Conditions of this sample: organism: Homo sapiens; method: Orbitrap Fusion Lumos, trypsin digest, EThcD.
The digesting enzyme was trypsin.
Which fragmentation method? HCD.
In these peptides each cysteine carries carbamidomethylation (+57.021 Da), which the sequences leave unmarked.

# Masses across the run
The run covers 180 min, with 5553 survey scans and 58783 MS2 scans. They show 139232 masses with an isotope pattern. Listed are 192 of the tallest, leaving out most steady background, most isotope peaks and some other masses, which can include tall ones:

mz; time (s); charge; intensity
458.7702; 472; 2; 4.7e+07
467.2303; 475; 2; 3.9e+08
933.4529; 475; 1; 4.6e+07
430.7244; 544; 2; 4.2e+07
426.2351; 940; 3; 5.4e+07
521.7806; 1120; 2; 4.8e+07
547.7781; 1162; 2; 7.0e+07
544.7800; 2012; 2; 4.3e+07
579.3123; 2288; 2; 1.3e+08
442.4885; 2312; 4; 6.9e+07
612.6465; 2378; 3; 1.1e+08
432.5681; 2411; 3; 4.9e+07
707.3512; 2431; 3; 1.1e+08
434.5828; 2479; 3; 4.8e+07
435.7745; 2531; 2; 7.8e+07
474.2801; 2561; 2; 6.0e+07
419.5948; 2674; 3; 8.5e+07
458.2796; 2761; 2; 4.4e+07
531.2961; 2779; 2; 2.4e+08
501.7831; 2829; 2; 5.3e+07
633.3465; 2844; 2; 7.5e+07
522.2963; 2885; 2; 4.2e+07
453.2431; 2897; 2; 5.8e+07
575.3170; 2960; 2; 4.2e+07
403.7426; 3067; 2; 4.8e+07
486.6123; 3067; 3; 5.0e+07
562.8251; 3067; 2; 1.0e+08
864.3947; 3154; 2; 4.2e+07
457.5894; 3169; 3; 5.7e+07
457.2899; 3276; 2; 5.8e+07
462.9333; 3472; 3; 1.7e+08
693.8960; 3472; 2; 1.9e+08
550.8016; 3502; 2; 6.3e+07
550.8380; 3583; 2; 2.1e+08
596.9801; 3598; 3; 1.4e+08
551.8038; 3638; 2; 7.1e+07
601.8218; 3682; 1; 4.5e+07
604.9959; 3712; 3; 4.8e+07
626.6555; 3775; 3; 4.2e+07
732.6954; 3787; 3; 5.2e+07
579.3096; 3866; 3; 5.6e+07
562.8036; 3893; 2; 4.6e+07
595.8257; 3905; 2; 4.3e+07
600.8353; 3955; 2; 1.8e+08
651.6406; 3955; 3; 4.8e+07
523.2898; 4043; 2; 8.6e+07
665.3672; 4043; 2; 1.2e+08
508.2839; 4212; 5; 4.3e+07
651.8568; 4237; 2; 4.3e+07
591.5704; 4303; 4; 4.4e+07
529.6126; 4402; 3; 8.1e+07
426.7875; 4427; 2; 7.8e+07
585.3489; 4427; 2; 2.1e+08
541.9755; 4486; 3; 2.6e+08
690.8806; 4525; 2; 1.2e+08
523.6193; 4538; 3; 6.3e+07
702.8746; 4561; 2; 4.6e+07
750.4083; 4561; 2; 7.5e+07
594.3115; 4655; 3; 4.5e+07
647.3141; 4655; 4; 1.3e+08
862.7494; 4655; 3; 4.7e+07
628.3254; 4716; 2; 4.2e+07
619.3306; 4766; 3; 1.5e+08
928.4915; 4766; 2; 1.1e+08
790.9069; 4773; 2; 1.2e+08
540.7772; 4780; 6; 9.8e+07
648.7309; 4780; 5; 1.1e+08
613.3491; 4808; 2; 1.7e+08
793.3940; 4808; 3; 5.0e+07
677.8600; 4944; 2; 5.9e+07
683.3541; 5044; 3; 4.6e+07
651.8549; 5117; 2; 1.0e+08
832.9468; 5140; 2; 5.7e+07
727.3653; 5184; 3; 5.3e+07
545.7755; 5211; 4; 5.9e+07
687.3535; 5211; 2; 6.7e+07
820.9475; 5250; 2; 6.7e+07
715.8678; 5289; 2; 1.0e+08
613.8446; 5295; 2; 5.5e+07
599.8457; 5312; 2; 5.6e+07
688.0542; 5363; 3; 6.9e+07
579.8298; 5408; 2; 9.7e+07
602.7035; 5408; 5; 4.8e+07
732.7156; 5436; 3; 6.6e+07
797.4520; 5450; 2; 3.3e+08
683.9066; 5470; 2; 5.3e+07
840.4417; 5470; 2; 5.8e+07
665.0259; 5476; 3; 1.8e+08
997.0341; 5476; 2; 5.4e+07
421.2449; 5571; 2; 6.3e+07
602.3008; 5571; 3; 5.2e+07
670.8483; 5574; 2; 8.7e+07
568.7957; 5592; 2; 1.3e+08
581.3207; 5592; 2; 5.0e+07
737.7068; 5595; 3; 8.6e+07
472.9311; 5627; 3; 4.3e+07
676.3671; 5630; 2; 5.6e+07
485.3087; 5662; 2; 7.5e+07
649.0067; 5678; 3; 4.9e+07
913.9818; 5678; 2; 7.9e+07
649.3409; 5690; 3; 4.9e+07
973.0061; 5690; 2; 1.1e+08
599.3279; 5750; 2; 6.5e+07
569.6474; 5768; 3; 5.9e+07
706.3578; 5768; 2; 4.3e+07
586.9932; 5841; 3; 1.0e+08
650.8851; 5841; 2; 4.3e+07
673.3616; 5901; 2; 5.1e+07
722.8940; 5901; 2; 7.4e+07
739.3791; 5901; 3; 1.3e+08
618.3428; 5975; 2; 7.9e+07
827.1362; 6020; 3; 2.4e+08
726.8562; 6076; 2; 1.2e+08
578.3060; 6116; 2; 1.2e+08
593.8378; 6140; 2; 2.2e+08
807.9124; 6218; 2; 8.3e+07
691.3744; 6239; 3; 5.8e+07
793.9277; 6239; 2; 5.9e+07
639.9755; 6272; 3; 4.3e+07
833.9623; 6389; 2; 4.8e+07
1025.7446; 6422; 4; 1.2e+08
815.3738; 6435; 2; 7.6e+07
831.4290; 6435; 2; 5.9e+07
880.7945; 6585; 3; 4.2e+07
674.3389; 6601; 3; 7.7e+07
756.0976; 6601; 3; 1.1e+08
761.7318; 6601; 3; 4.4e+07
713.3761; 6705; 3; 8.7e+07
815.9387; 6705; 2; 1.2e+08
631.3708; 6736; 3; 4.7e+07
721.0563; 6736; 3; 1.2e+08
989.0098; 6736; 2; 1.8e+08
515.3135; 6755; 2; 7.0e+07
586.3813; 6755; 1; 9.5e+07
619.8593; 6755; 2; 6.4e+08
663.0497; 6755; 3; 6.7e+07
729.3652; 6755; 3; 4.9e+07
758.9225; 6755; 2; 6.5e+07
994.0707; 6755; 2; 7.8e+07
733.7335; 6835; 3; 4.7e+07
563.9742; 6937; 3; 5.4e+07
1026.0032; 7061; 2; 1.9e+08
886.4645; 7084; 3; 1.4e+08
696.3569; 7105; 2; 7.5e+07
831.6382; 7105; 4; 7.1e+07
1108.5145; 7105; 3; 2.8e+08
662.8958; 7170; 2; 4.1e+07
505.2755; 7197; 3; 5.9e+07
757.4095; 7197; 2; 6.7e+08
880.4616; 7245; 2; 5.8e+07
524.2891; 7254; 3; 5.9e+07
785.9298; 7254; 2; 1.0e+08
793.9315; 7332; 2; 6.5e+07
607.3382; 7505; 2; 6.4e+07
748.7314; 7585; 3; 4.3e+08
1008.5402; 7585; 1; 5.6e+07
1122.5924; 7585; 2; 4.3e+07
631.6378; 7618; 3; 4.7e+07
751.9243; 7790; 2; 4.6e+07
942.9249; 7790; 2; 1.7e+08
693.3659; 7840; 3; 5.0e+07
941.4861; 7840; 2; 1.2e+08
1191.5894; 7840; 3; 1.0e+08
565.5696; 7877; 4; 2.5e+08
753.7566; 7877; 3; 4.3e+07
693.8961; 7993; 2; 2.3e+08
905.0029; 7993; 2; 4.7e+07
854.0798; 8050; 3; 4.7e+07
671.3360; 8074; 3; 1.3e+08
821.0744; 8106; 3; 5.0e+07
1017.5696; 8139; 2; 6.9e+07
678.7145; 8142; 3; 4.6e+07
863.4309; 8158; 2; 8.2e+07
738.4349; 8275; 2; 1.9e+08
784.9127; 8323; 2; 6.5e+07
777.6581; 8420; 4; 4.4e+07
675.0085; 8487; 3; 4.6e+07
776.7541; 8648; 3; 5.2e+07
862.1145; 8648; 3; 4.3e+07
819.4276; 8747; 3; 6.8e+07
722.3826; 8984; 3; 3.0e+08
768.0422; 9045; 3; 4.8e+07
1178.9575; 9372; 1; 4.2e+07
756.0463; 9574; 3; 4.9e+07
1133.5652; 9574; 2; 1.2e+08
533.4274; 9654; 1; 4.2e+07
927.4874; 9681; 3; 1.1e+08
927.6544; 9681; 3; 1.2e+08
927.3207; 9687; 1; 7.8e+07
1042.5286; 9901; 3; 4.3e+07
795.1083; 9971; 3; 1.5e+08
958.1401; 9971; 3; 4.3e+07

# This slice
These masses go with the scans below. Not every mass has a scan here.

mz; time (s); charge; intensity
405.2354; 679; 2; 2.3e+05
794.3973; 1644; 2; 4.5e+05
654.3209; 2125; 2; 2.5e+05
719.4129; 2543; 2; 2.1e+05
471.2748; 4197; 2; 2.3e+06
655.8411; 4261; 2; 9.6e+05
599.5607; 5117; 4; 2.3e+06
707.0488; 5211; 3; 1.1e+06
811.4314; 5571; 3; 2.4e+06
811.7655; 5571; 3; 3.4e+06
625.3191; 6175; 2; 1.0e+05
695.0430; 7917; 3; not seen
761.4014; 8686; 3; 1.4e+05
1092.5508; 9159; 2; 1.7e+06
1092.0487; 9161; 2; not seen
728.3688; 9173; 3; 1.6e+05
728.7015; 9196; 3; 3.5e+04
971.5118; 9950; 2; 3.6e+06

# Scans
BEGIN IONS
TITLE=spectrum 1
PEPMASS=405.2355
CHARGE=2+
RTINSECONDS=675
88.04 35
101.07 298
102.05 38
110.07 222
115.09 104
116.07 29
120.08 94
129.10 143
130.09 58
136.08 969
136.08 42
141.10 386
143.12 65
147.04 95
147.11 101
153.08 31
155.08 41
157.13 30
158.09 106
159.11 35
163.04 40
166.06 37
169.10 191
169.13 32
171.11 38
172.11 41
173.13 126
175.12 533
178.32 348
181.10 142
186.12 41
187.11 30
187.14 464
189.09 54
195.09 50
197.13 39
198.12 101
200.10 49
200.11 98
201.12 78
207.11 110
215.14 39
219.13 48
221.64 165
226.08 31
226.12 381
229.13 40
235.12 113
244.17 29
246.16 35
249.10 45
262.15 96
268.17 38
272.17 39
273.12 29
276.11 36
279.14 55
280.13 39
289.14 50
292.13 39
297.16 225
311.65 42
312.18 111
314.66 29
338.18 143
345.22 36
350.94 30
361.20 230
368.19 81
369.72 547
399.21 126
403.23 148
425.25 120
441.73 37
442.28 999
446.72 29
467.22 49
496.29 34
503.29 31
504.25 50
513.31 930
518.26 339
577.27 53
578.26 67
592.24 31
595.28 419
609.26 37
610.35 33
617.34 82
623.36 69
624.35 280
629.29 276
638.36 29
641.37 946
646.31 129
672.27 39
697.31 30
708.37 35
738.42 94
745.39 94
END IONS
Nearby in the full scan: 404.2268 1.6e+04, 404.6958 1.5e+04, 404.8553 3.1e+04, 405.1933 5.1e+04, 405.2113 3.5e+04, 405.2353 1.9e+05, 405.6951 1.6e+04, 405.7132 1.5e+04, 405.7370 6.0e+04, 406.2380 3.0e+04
Suggested sequence: APQAPVAR, probability 99%
Assignments: 442.28: y4 | 641.37: y6 | 513.31: y5 | 369.72: y7^2+ | 175.12: y1 | 141.10: a2 | 226.12: internal-PQ | 101.07: imm Q | 624.35: y6-NH3 | 361.20: y7-NH3^2+ | 297.16: b3 | 169.10: b2 | 221.64: y4^2+ | 425.25: y4-NH3 | 158.09: y1-NH3 | 198.12: internal-PQ-CO | 738.42: y7 | 617.34: b7-H2O | 368.19: b4 | 143.12: internal-VA-CO | 279.14: b3-H2O | 200.10: internal-QA | 172.11: internal-QA-CO | 229.13: y2-NH3 | 280.13: b3-NH3 | 197.13: internal-PV | 268.17: internal-APV | 171.11: internal-VA | 345.22: y3 | 246.16: y2 | 496.29: y5-NH3 | 169.13: internal-PV-CO

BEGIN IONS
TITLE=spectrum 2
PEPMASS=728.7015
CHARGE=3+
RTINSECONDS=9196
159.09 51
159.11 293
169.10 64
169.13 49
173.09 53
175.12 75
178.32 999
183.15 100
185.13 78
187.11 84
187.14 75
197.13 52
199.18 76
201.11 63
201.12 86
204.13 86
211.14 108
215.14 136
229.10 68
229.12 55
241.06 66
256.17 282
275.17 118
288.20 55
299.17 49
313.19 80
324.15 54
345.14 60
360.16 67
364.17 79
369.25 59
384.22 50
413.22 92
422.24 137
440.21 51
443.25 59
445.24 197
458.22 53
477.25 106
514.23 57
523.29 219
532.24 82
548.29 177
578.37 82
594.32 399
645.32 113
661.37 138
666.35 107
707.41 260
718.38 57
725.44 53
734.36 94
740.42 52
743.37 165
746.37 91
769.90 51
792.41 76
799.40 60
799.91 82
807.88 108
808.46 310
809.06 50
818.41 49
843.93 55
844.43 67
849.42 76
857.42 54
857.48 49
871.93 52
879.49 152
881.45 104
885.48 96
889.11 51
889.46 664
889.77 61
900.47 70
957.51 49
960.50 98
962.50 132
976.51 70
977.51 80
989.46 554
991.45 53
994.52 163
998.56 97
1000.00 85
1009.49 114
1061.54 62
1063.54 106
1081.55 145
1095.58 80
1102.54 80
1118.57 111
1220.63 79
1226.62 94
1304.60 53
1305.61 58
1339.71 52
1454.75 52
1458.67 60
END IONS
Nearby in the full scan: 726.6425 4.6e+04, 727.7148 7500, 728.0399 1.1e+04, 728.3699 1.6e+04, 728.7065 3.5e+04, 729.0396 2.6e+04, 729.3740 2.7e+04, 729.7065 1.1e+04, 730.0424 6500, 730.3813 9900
Suggested sequence: APDFTLTAGDLSDATLATFAGK as its M+1 isotope, probability 99%
Assignments: 989.46: b10 | 594.32: y6 | 808.46: y8 | 707.41: y7 | 523.29: y5 | 994.52: y10 | 879.49: y9 | 1081.55: y11 | 422.24: y4 | 275.17: y3 | 645.32: b6 | 1063.54: y11-H2O | 746.37: b7 | 204.13: y2 | 187.11: y2-NH3 | 532.24: b5 | 977.51: y10-H2O iso1 | 1102.54: b11 | 976.51: y10-H2O | 360.16: internal-PDF | 169.10: b2 | 1458.67: b15-H2O | 345.14: internal-TAGD | 799.40: b8-H2O | 1305.61: b13 iso1 | 514.23: b5-H2O | 1304.60: b13

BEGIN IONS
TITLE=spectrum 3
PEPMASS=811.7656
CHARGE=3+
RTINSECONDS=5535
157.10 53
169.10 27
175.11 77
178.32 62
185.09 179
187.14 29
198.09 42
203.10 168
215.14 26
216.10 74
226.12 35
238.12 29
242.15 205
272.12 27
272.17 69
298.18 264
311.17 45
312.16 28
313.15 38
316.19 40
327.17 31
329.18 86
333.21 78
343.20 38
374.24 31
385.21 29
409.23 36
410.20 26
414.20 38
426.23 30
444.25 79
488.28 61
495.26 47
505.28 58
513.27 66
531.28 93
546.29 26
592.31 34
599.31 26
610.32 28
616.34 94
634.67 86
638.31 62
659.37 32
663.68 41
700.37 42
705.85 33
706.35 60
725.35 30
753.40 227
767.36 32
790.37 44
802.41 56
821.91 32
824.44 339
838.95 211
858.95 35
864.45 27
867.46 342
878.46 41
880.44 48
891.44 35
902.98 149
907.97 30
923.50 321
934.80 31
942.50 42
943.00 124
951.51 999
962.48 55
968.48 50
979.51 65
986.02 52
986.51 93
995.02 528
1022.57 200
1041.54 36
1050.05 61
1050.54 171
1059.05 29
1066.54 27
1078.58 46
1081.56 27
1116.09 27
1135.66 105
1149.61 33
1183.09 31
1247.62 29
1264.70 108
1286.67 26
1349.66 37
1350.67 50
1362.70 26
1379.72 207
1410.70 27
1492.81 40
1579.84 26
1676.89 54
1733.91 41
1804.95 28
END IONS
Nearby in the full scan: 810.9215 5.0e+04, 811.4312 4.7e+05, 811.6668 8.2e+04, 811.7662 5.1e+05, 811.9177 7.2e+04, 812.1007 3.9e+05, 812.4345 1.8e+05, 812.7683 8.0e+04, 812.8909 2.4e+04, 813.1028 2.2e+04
Suggested sequence: TTLQSPAGPSIDELVVAHQNNLK as its M+1 isotope, probability 99%
Assignments: 951.51: y18^2+ | 995.02: y19^2+ | 867.46: y16^2+ | 824.44: y7 | 923.50: y8 | 298.18: b3-H2O | 753.40: y6 | 838.95: y15^2+ | 1379.72: y12 | 242.15: internal-LQ | 1022.57: y9 | 185.09: b2-H2O | 1050.54: y20-NH3^2+ | 203.10: b2 | 902.98: y17^2+ | 943.00: y18-NH3^2+ | 1264.70: y11 | 1135.66: y10 | 616.34: y5 | 986.51: y19-NH3^2+ | 531.28: b5 | 329.18: internal-LQS | 444.25: b4 | 175.11: a2 | 216.10: internal-QS | 513.27: b5-H2O | 488.28: y4 | 1050.05: y20-H2O^2+ | 1676.89: y15 | 986.02: y19-H2O^2+ | 311.17: internal-LQS-H2O | 942.50: y18-H2O^2+ | 198.09: internal-QS-H2O | 1733.91: y16 | 316.19: b3 | 1492.81: y13 | 313.15: internal-QSP | 343.20: internal-TLQ | 226.12: internal-PAG | 858.95: y16-NH3^2+ | 374.24: y3 | 426.23: b4-H2O | 187.14: internal-TL-CO | 1059.05: y20^2+ | 1804.95: y17 | 610.32: b6-H2O | 1410.70: b14 | 169.10: internal-PA | 1579.84: y14 | 410.20: internal-PAGPS | 215.14: internal-TL | 599.31: y5-NH3 | 1362.70: y12-NH3

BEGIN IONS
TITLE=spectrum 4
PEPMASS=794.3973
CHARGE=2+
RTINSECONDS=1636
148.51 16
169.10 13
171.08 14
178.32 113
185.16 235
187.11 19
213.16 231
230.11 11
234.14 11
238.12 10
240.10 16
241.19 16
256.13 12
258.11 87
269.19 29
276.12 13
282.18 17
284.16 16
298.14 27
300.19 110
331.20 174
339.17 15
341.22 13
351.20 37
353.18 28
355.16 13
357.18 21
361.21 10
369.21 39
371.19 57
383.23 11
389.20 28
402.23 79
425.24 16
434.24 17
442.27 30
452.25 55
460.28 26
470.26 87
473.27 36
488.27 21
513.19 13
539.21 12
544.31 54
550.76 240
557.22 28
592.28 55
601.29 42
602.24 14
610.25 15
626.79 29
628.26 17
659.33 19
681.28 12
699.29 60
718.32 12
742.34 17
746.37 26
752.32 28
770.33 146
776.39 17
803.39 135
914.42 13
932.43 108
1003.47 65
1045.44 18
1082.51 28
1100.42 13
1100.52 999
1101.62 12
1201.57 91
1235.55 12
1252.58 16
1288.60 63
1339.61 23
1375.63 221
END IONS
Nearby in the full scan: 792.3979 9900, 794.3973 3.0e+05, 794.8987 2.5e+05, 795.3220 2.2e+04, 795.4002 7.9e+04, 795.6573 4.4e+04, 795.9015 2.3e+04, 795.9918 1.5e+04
Suggested sequence: LVSSTPAEGSDAAAPSK, probability 99%
Assignments: 1100.52: y12 | 550.76: y12^2+ | 185.16: a2 | 213.16: b2 | 1375.63: y15 | 331.20: y3 | 803.39: y9 | 300.19: b3 | 932.43: y10 | 1201.57: y13 | 470.26: b5-H2O | 258.11: internal-AEG | 402.23: y4 | 1003.47: y11 | 1288.60: y14 | 592.28: y13-H2O^2+ | 544.31: y6 | 601.29: y13^2+ | 369.21: b4-H2O | 473.27: y5 | 557.22: internal-PAEGSD | 1082.51: y12-H2O | 298.14: internal-PAE | 460.28: a5 | 746.37: y8 | 357.18: internal-STPA | 488.27: b5 | 659.33: y7 | 187.11: internal-VS | 282.18: b3-H2O | 240.10: internal-AEG-H2O | 355.16: internal-PAEG | 914.42: y10-H2O | 276.12: internal-SST | 169.10: internal-PA | 256.13: internal-APS | 234.14: y2 | 238.12: internal-APS-H2O

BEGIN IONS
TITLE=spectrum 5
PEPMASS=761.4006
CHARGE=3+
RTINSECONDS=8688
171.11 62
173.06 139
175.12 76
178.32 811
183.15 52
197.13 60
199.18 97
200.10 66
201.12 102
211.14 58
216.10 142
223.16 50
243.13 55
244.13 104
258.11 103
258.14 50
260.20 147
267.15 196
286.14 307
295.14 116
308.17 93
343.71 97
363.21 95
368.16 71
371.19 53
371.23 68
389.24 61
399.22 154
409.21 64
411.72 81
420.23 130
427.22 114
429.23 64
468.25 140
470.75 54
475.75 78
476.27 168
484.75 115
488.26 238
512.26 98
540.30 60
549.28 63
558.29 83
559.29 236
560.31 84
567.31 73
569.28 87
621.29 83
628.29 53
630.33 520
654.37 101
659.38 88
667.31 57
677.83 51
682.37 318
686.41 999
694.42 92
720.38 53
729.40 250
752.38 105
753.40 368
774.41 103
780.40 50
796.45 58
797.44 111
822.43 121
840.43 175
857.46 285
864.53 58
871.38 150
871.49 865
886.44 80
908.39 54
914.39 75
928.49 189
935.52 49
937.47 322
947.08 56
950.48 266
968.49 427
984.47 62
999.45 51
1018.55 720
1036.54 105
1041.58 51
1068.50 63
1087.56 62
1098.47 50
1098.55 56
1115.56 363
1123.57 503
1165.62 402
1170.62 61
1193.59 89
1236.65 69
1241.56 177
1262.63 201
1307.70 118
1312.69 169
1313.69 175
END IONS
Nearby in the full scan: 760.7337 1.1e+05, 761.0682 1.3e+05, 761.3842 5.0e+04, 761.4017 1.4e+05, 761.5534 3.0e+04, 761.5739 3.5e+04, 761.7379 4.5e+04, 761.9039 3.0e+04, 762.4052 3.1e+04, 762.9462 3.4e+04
Suggested sequence: AVHGFGLASQFFFGQPLSELK as its M+2 isotope, probability 99%
Assignments: 686.41: y6 | 871.49: y8 | 1018.55: y9 | 968.49: b10 | 1165.62: y10 | 753.40: b8 | 1115.56: b11 | 937.47: b18-H2O^2+ | 682.37: b7 | 950.48: b10-H2O | 1262.63: b12 | 267.15: internal-FF-CO | 1313.69: y11 iso1 | 840.43: b9 | 1312.69: y11 | 476.27: y4 | 399.22: y7-NH3^2+ | 260.20: y2 | 216.10: internal-SQ | 822.43: b9-H2O | 295.14: internal-FF | 484.75: b10^2+ | 427.22: internal-PLSE | 797.44: y7-NH3 | 201.12: internal-LS | 654.37: a7 | 512.26: b5 | 343.71: y6^2+ | 308.17: b3 | 569.28: b6 | 558.29: b11^2+ | 411.72: b9-H2O^2+ | 475.75: b10-H2O^2+ | 371.23: y3-H2O | 549.28: b11-H2O^2+ | 171.11: b2 | 389.24: y3 | 540.30: internal-PLSEL | 796.45: y7-H2O | 211.14: internal-PL | 243.13: internal-EL | 183.15: internal-PL-CO

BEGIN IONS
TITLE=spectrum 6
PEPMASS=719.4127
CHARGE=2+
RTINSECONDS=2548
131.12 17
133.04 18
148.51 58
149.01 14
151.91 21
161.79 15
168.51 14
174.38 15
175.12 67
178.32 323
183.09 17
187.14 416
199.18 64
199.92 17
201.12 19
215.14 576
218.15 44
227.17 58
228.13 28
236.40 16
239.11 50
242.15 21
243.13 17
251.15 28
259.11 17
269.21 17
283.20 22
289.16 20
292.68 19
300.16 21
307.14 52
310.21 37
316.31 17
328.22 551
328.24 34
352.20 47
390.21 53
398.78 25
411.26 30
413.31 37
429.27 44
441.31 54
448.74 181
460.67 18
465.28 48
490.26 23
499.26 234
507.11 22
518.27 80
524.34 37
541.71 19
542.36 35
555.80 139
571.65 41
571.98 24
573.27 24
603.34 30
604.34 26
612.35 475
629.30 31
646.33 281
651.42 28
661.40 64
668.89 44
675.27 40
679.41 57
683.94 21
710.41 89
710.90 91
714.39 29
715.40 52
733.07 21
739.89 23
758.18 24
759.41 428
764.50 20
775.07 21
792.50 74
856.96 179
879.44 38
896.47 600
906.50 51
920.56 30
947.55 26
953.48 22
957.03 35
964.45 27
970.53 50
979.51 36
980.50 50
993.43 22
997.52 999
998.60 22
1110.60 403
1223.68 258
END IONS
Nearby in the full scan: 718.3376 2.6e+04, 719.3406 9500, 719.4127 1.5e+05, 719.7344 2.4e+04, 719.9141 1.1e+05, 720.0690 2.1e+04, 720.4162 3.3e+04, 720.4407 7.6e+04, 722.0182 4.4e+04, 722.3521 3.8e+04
Suggested sequence: TILITHLQQTNR, probability 99%
Assignments: 997.52: y8 | 896.47: y7 | 215.14: b2 | 328.22: b3 | 612.35: y10^2+ | 759.41: y6 | 187.14: a2 | 1110.60: y9 | 646.33: y5 | 1223.68: y10 | 499.26: y8^2+ | 448.74: y7^2+ | 555.80: y9^2+ | 710.90: p-NH3^2+ | 710.41: p-H2O^2+ | 518.27: y4 | 792.50: b7 | 175.12: y1 | 199.18: internal-IL-CO | 661.40: b6-H2O | 227.17: internal-IL | 679.41: b6 | 441.31: b4 | 390.21: y3 | 239.11: internal-TH | 980.50: y8-NH3 | 465.28: internal-LITH | 352.20: internal-ITH | 668.89: y11^2+ | 879.44: y7-NH3 | 310.21: b3-H2O | 524.34: b5-H2O | 413.31: a4 | 979.51: y8-H2O | 542.36: b5 | 629.30: y5-NH3 | 920.56: b8 | 603.34: y10-H2O^2+ | 651.42: a6 | 251.15: internal-HL | 490.26: y8-H2O^2+ | 242.15: internal-LQ | 764.50: a7 | 289.16: y2

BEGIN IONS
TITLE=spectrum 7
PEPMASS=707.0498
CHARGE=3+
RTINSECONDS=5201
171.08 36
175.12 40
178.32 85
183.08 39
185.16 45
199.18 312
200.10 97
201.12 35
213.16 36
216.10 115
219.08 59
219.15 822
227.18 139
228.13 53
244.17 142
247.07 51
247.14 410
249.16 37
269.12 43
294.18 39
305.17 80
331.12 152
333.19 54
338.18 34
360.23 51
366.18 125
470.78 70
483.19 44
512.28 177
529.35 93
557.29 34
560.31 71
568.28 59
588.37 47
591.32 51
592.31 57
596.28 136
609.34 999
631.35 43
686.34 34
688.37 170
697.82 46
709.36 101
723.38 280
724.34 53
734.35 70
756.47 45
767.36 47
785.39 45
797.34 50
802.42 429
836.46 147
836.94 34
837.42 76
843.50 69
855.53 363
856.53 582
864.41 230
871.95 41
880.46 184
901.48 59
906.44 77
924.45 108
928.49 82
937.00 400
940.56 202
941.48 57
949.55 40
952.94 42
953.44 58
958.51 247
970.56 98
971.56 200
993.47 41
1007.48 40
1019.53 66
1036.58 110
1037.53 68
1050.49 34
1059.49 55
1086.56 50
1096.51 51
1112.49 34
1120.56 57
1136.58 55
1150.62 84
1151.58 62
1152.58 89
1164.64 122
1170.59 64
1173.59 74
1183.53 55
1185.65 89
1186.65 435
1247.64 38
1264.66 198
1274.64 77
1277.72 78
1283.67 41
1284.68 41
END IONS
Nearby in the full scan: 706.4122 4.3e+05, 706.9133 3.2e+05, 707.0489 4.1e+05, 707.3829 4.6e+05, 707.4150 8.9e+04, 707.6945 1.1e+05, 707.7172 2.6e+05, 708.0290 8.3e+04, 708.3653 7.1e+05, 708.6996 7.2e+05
Suggested sequence: FVLSNSGHIQSILNPPGNPK, probability 99%
Assignments: 609.34: y6 | 219.15: a2 | 247.14: b2 | 937.00: y18^2+ | 723.38: y7 | 880.46: y17^2+ | 512.28: y5 | 836.46: y8 | 244.17: y2 | 366.18: internal-NPPG | 1164.64: y11 | 1036.58: y10 | 1152.58: b11-H2O | 928.49: y18-NH3^2+ | 305.17: y6^2+ | 1277.72: y12 | 1170.59: b11 | 592.31: y6-NH3 | 360.23: b3 | 269.12: internal-PGN | 871.95: y17-NH3^2+ | 1284.68: b12 iso1 | 1283.67: b12 | 949.55: y9 | 836.94: y16^2+
Probably co-isolated: AQSVANYLTSQGVNGANLSAR [z=3] - 175.12: y1 | 200.10: b2 | 333.19: y3 | 560.31: y5 | 631.35: y6 | 688.37: y7 | 734.35: b7 | 802.42: y8 | 901.48: y9 | 958.51: y10 | 1086.56: y11 | 1173.59: y12 | 1274.64: y13

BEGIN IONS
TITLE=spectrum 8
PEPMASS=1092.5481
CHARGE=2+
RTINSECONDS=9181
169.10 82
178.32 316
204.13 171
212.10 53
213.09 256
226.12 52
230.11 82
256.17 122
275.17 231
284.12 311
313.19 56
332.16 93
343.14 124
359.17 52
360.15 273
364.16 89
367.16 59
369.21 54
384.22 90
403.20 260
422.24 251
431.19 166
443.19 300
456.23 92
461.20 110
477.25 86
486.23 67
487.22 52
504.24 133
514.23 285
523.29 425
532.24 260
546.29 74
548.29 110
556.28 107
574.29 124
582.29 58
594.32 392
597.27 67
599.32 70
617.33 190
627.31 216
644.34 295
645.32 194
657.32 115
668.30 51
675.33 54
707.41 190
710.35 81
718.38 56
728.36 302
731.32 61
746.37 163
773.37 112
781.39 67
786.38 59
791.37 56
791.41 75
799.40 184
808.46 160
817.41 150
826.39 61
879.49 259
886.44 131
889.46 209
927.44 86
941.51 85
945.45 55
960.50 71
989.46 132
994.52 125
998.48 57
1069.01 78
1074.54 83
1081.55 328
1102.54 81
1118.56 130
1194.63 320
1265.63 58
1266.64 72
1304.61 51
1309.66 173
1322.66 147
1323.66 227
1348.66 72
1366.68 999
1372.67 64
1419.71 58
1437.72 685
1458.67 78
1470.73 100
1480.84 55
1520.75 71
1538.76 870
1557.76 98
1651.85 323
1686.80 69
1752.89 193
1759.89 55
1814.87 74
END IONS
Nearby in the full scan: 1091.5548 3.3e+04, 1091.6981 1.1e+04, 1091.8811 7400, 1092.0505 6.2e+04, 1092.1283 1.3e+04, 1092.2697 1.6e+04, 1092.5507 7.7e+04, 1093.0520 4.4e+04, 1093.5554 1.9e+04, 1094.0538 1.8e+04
Suggested sequence: APDFTLTAGDLSDATLATFAGK as its M+1 isotope, probability 99%
Assignments: 1366.68: y14 | 1538.76: y16 | 1437.72: y15 | 523.29: y5 | 594.32: y6 | 1081.55: y11 | 1651.85: y17 | 1194.63: y12 | 284.12: b3 | 728.36: b7-H2O | 514.23: b5-H2O | 360.15: internal-PDF | 403.20: a4 | 532.24: b5 | 879.49: y9 | 213.09: internal-PD | 422.24: y4 | 275.17: y3 | 627.31: b6-H2O | 645.32: b6 | 1752.89: y18 | 617.33: a6 | 707.41: y7 | 799.40: b8-H2O | 1309.66: y13 | 204.13: y2 | 431.19: b4 | 746.37: b7 | 808.46: y8 | 817.41: b8 | 504.24: a5 | 989.46: b10 | 994.52: y10 | 574.29: internal-PDFTL | 461.20: internal-PDFT | 169.10: b2 | 230.11: internal-TAG | 1102.54: b11 | 1458.67: b15-H2O | 1348.66: y14-H2O | 1520.75: y16-H2O | 1419.71: y15-H2O | 718.38: a7 | 675.33: y14-NH3^2+ | 212.10: internal-TAG-H2O

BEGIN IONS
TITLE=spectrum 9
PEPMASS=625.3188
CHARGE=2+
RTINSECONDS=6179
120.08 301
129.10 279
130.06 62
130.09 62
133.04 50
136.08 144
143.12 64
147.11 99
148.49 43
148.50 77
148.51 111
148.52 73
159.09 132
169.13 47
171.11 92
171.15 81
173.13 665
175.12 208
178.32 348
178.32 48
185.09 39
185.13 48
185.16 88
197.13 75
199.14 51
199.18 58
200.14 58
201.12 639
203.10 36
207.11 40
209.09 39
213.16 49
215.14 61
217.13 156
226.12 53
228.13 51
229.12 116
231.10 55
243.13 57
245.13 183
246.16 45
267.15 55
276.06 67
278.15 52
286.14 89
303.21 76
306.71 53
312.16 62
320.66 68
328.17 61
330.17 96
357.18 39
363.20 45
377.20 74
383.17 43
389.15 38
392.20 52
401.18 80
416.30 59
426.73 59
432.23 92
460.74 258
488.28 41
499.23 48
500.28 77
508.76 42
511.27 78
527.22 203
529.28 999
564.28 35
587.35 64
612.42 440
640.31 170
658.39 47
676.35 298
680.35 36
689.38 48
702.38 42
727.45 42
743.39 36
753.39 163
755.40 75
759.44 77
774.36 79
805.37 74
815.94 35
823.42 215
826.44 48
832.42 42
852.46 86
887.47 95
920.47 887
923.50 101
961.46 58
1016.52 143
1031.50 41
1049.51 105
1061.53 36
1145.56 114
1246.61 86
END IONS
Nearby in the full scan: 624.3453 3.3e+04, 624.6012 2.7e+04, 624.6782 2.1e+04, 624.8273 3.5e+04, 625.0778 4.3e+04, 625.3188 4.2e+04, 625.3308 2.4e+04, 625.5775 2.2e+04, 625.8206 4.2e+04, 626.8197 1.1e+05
Suggested sequence: SLEPFFPPGMK, probability 99%
Assignments: 529.28: y5 | 920.47: y8 | 173.13: a2 | 201.12: b2 | 120.08: imm F | 676.35: y6 | 129.10: y1-H2O | 460.74: y8^2+ | 823.42: y7 | 245.13: internal-PF | 217.13: internal-PF-CO | 1145.56: y10-NH3 | 1049.51: y9 | 147.11: y1 | 330.17: b3 | 432.23: y4 | 312.16: b3-H2O | 130.09: y1-NH3 | 215.14: internal-LE-CO | 243.13: internal-LE | 278.15: y2 | 392.20: internal-PFF | 383.17: internal-PPGM | 1031.50: y9-H2O

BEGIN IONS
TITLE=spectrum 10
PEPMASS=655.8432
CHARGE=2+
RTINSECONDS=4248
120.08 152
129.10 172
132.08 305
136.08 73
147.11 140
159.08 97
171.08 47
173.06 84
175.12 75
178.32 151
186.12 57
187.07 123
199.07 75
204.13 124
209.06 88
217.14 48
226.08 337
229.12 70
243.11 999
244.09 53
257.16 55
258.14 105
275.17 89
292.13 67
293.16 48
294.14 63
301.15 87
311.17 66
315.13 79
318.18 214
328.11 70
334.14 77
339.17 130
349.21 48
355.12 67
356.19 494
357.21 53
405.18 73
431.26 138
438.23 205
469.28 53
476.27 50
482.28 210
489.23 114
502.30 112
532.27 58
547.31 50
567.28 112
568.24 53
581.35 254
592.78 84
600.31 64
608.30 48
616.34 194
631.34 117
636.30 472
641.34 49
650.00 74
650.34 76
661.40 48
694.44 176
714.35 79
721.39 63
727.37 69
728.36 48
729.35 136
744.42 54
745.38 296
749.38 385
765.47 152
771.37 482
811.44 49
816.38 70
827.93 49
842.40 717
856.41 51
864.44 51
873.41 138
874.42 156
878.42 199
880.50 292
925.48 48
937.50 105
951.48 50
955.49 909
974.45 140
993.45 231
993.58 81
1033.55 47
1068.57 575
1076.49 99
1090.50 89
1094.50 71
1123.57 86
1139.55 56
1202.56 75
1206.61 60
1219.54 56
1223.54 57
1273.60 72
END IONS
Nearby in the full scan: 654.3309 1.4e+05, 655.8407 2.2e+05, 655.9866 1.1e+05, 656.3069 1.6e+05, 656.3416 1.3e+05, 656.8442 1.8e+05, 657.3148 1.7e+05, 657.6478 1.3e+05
Suggested sequence: NQILAGFEYQK, probability 90%; alternatively NQLLAGFEYQK, probability 10%
Assignments, taking the likeliest candidate: 243.11: b2 | 955.49: y8 | 842.40: y7 | 1068.57: y9 | 356.19: b3 | 771.37: y6 | 226.08: b2-NH3 | 438.23: y3 | 129.10: y1-H2O | 120.08: imm F | 147.11: y1 | 339.17: b3-NH3 | 567.28: y4 | 258.14: y2-NH3 | 275.17: y2 | 714.35: y5 | 334.14: internal-GFE | 136.08: imm Y | 405.18: internal-AGFE | 727.37: b7-NH3 | 292.13: internal-YQ | 257.16: y2-H2O | 568.24: internal-FEYQ | 469.28: b4 | 856.41: b8-NH3
Probably co-isolated: RVETNESGTLDALVGHIR [z=3] - 175.12: y1 | 482.28: y4 | 581.35: y5 | 600.31: b5 | 694.44: y6 | 729.35: b6 | 765.47: y7 | 816.38: b7 | 873.41: b8 | 880.50: y8 | 974.45: b9 | 993.58: y9 | 1202.56: b11 | 1273.60: b12

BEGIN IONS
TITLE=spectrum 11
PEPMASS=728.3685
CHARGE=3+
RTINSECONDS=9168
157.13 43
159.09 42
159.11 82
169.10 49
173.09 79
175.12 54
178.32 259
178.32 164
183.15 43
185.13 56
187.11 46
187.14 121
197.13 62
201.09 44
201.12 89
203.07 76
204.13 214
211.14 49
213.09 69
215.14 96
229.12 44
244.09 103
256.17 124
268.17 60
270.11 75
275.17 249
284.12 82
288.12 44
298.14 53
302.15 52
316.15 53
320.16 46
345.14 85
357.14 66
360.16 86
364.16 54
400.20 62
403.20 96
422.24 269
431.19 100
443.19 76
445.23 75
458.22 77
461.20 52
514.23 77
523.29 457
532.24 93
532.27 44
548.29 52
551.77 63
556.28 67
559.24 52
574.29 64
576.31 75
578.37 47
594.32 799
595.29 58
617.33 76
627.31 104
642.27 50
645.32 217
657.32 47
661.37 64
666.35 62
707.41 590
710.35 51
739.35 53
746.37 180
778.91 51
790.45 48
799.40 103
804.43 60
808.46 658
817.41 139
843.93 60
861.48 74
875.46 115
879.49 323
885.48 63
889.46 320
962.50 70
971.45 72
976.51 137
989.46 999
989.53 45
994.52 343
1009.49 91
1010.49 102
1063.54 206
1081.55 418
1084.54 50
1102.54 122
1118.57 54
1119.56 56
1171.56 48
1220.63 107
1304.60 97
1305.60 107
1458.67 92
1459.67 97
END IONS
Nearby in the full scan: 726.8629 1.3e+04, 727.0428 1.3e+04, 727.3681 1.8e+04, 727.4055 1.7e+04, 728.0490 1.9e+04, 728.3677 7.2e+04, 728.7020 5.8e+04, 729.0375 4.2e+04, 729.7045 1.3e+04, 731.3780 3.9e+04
Suggested sequence: APDFTLTAGDLSDATLATFAGK, probability 98%
Assignments: 989.46: b10 | 594.32: y6 | 808.46: y8 | 707.41: y7 | 523.29: y5 | 1081.55: y11 | 994.52: y10 | 879.49: y9 | 422.24: y4 | 275.17: y3 | 645.32: b6 | 204.13: y2 | 1063.54: y11-H2O | 746.37: b7 | 817.41: b8 | 976.51: y10-H2O | 1102.54: b11 | 187.14: internal-TL-CO | 1305.60: b13 iso1 | 627.31: b6-H2O | 799.40: b8-H2O | 244.09: internal-AGD | 431.19: b4 | 1304.60: b13 | 1459.67: b15-H2O iso1 | 215.14: internal-TL | 403.20: a4 | 532.24: b5 | 1458.67: b15-H2O | 201.12: internal-LS | 360.16: internal-PDF | 345.14: internal-TAGD | 284.12: b3 | 173.09: internal-TA | 514.23: b5-H2O | 617.33: a6 | 203.07: internal-SD | 270.11: internal-DAT-H2O | 576.31: y6-H2O | 861.48: y9-H2O | 971.45: b10-H2O | 213.09: internal-PD | 574.29: internal-PDFTL | 197.13: internal-TL-H2O | 185.13: internal-LA | 298.14: internal-DLS-H2O | 316.15: internal-DLS | 461.20: internal-PDFT | 302.15: internal-ATF-H2O | 710.35: y15-H2O^2+ | 1084.54: b11-H2O | 169.10: b2 | 1171.56: b12-H2O | 790.45: y8-H2O | 187.11: y2-NH3 | 320.16: internal-ATF | 229.12: internal-DL | 532.27: y11-H2O^2+ | 288.12: internal-DAT | 157.13: internal-LA-CO

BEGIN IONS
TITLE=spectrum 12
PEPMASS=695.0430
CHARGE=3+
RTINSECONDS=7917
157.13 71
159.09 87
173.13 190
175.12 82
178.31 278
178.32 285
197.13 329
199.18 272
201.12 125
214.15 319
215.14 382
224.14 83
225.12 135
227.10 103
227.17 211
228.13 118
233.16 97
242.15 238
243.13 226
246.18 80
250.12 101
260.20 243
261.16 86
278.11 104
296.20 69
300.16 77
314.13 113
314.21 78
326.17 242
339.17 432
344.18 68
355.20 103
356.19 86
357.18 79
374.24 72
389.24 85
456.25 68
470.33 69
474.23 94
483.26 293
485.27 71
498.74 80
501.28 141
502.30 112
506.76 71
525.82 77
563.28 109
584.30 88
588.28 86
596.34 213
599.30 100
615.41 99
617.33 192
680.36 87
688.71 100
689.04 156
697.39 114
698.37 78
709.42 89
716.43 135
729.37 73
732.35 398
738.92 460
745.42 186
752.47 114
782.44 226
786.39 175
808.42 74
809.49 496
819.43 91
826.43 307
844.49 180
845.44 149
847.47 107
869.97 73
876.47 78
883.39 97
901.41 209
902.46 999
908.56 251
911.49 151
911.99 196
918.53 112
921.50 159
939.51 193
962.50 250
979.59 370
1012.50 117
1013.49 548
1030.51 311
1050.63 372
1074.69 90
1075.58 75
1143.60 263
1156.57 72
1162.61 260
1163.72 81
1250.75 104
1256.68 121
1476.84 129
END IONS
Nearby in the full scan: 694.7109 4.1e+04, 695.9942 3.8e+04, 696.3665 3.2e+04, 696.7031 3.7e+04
Suggested sequence: QLNYSPESLAAVGHLLEIK as its M+1 isotope, probability 85%; alternatively none of these, probability 15%
Assignments: 809.49: y7 | 738.92: y14^2+ | 339.17: b3-NH3 | 1050.63: y10 | 979.59: y9 | 214.15: a2 | 908.56: y8 | 260.20: y2 | 242.15: b2 | 782.44: y15^2+ | 901.41: b8-H2O | 911.99: y17-H2O^2+ | 689.04: p-NH3^3+ | 225.12: b2-NH3 | 1476.84: y14 | 228.13: internal-AVG | 752.47: y6 | 314.13: internal-SPE | 1250.75: y12 | 688.71: p-H2O^3+ | 615.41: y5 | 588.28: b5-H2O | 356.19: b3 | 389.24: y3 | 224.14: b2-H2O | 1163.72: y11 | 525.82: y10^2+ | 1156.57: b11-H2O
Probably co-isolated: EITPSAVQLLQGLDDQQVK [z=3] - 243.13: b2 | 246.18: y2 | 344.18: b3 | 374.24: y3 | 502.30: y4 | 599.30: b6 | 617.33: y5 | 698.37: b7 | 732.35: y6 | 826.43: b8 | 845.44: y7 | 902.46: y8 | 939.51: b9 | 1030.51: y9 | 1143.60: y10 | 1256.68: y11

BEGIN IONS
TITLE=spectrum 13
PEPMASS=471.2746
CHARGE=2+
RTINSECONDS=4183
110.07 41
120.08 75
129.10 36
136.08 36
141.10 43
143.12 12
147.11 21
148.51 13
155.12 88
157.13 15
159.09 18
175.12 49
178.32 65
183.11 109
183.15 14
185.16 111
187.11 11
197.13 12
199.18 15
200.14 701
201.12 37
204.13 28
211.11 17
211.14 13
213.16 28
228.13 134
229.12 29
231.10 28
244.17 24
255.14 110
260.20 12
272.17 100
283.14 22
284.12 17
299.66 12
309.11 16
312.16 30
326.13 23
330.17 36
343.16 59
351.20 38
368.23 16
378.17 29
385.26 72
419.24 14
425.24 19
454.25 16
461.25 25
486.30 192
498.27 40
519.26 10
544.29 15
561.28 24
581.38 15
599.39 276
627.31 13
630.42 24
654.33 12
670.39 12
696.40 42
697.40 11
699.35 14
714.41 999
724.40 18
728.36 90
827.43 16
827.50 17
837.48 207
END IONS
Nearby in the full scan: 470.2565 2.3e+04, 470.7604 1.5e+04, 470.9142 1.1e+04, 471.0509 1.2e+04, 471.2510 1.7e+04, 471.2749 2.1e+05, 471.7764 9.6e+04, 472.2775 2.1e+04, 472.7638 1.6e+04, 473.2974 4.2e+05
Suggested sequence: NIDLTLPR, probability 99%
Assignments: 714.41: y6 | 200.14: a2 | 599.39: y5 | 486.30: y4 | 228.13: b2 | 255.14: y2-NH3 | 272.17: y2 | 385.26: y3 | 343.16: b3 | 175.12: y1 | 696.40: y6-H2O | 201.12: internal-ID-CO | 330.17: internal-DLT | 312.16: internal-DLT-H2O | 229.12: internal-ID | 326.13: b3-NH3 | 211.11: b2-NH3 | 827.50: y7 | 368.23: y3-NH3 | 581.38: y5-H2O | 183.15: internal-LP-CO | 211.14: internal-LP
Probably co-isolated: LVTEFFGK [z=2] - 147.11: y1 | 204.13: y2 | 213.16: b2 | 351.20: y3 | 498.27: y4 | 627.31: y5 | 728.36: y6 | 827.43: y7

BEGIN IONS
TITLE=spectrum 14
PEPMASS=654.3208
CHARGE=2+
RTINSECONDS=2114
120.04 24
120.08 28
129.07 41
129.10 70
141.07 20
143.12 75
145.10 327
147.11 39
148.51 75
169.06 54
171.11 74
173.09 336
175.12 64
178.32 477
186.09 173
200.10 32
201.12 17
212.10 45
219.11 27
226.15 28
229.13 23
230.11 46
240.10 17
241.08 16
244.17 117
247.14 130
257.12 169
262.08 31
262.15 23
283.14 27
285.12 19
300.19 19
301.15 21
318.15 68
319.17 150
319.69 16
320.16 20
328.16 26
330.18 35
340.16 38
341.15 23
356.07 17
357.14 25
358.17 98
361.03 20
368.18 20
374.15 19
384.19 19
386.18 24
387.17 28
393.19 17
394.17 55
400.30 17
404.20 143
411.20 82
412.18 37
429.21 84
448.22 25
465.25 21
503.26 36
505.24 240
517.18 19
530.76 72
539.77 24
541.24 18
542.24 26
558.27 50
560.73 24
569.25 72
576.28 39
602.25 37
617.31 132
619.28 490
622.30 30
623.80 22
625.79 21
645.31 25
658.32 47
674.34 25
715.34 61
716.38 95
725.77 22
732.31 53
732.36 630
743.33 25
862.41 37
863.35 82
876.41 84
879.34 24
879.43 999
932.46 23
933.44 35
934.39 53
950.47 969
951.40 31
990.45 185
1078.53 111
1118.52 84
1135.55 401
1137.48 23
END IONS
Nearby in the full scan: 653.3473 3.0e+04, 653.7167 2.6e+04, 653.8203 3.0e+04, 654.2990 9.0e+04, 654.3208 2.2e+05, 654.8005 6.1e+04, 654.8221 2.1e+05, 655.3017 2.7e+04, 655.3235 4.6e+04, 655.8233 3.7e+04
Suggested sequence: TAGQAFLNGEGSR, probability 99%
Assignments: 879.43: y8 | 950.47: y9 | 732.36: y7 | 619.28: y6 | 1135.55: y11 | 173.09: b2 | 145.10: a2 | 505.24: y5 | 186.09: internal-GQ | 257.12: internal-AGQ | 319.17: y3 | 1078.53: y10 | 358.17: b4 | 1118.52: y11-NH3 | 429.21: b5 | 411.20: b5-H2O | 530.76: y10-H2O^2+ | 175.12: y1 | 715.34: y7-NH3 | 558.27: b6-H2O | 230.11: b3 | 212.10: b3-H2O | 129.07: internal-AG | 576.28: b6 | 340.16: b4-H2O | 412.18: b5-NH3 | 862.41: y8-NH3 | 602.25: y6-NH3 | 330.18: a4 | 933.44: y9-NH3 | 200.10: internal-QA | 120.08: imm F | 219.11: internal-AF | 328.16: internal-AGQA | 448.22: y4 | 645.31: p-H2O^2+ | 539.77: y10^2+ | 932.46: y9-H2O | 341.15: b4-NH3 | 262.15: y2
Probably co-isolated: GIM(+15.99)NCVNVCPK [z=2] - 147.11: y1 | 171.11: b2 | 244.17: y2 | 318.15: b3 | 404.20: y3 | 503.26: y4 | 617.31: y5 | 716.38: y6 | 876.41: y7 | 990.45: y8 | 1137.48: y9

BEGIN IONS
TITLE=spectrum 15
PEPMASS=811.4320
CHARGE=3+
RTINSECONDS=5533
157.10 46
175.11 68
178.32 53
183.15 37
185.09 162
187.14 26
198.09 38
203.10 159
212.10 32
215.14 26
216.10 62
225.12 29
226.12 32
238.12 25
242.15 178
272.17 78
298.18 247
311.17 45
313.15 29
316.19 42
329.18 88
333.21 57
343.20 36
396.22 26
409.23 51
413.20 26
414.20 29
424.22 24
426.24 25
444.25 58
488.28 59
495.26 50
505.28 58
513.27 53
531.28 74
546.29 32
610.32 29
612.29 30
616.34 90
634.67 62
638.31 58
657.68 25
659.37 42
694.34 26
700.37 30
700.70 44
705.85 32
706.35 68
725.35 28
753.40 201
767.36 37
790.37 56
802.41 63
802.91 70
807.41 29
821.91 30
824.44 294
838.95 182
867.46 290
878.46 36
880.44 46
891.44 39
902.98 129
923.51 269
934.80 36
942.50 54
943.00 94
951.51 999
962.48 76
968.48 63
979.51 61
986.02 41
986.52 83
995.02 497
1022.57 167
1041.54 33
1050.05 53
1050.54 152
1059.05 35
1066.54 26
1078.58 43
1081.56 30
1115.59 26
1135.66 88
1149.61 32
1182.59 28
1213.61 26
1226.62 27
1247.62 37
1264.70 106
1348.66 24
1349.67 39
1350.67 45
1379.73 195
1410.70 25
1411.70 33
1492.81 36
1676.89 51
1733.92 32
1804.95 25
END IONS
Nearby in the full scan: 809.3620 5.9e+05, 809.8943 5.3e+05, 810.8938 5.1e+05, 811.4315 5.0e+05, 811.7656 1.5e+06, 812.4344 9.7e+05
Suggested sequence: TTLQSPAGPSIDELVVAHQNNLK, probability 99%
Assignments: 951.51: y18^2+ | 995.02: y19^2+ | 824.44: y7 | 867.46: y16^2+ | 923.51: y8 | 298.18: b3-H2O | 753.40: y6 | 1379.73: y12 | 838.95: y15^2+ | 242.15: internal-LQ | 1022.57: y9 | 185.09: b2-H2O | 203.10: b2 | 1050.54: y20-NH3^2+ | 902.98: y17^2+ | 1264.70: y11 | 943.00: y18-NH3^2+ | 616.34: y5 | 1135.66: y10 | 329.18: internal-LQS | 986.52: y19-NH3^2+ | 531.28: b5 | 175.11: a2 | 216.10: internal-QS | 488.28: y4 | 444.25: b4 | 942.50: y18-H2O^2+ | 513.27: b5-H2O | 1050.05: y20-H2O^2+ | 1676.89: y15 | 311.17: internal-LQS-H2O | 316.19: b3 | 986.02: y19-H2O^2+ | 198.09: internal-QS-H2O | 1492.81: y13 | 343.20: internal-TLQ | 1059.05: y20^2+ | 1733.92: y16 | 226.12: internal-PAG | 313.15: internal-QSP | 610.32: b6-H2O | 807.41: y7-NH3 | 413.20: internal-PSID | 187.14: internal-TL-CO | 1115.59: y21^2+ | 215.14: internal-TL | 426.24: b4-H2O | 1804.95: y17

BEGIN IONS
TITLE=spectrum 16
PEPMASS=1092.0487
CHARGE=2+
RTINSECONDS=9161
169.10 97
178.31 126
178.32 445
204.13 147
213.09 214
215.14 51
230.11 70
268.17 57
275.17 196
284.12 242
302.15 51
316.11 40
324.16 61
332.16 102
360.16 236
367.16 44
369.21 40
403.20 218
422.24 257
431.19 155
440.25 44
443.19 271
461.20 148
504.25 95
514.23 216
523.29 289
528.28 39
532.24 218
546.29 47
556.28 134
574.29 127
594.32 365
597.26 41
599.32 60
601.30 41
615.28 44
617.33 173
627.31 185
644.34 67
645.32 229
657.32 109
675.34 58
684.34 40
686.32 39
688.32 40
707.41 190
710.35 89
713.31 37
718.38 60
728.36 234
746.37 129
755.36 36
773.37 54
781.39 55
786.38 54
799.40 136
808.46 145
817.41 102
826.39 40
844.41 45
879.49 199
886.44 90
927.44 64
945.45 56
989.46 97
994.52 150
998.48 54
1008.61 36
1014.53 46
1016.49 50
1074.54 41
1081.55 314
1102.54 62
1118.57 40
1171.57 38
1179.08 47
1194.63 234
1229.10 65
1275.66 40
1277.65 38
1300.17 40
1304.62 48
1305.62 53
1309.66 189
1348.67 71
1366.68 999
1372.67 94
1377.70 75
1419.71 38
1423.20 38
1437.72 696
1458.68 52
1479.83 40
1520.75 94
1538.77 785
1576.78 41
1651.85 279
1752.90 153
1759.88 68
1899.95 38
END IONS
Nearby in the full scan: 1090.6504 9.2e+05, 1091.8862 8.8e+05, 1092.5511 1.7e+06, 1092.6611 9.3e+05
Same neutral mass as scan 11, at another charge and at about the same time. The peaks in common include scan 11's y4, y5, y6, y7, y8, y9, y10 and y11.
Suggested sequence: APDFTLTAGDLSDATLATFAGK, probability 99%
Assignments: 1366.68: y14 | 1538.77: y16 | 1437.72: y15 | 594.32: y6 | 1081.55: y11 | 523.29: y5 | 1651.85: y17 | 422.24: y4 | 284.12: b3 | 360.16: internal-PDF | 1194.63: y12 | 728.36: b7-H2O | 645.32: b6 | 403.20: a4 | 532.24: b5 | 514.23: b5-H2O | 213.09: internal-PD | 879.49: y9 | 275.17: y3 | 707.41: y7 | 1309.66: y13 | 627.31: b6-H2O | 617.33: a6 | 431.19: b4 | 1752.90: y18 | 994.52: y10 | 461.20: internal-PDFT | 204.13: y2 | 808.46: y8 | 799.40: b8-H2O | 746.37: b7 | 574.29: internal-PDFTL | 817.41: b8 | 989.46: b10 | 169.10: b2 | 504.25: a5 | 1520.75: y16-H2O | 1348.67: y14-H2O | 230.11: internal-TAG | 1102.54: b11 | 718.38: a7 | 675.34: y14-NH3^2+ | 1458.68: b15-H2O | 215.14: internal-TL | 1171.57: b12-H2O | 1419.71: y15-H2O

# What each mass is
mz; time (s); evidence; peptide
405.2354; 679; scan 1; APQAPVAR
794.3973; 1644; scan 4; LVSSTPAEGSDAAAPSK
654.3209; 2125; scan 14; TAGQAFLNGEGSR
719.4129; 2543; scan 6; TILITHLQQTNR
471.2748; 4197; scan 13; NIDLTLPR
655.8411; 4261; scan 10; NQILAGFEYQK
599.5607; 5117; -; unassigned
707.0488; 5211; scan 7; FVLSNSGHIQSILNPPGNPK
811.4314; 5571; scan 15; TTLQSPAGPSIDELVVAHQNNLK
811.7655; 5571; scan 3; TTLQSPAGPSIDELVVAHQNNLK as its M+1 isotope
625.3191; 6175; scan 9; SLEPFFPPGMK
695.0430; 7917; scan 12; QLNYSPESLAAVGHLLEIK as its M+1 isotope
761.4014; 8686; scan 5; AVHGFGLASQFFFGQPLSELK as its M+2 isotope
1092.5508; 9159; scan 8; APDFTLTAGDLSDATLATFAGK as its M+1 isotope
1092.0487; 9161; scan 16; APDFTLTAGDLSDATLATFAGK
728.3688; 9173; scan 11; APDFTLTAGDLSDATLATFAGK
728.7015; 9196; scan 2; APDFTLTAGDLSDATLATFAGK as its M+1 isotope
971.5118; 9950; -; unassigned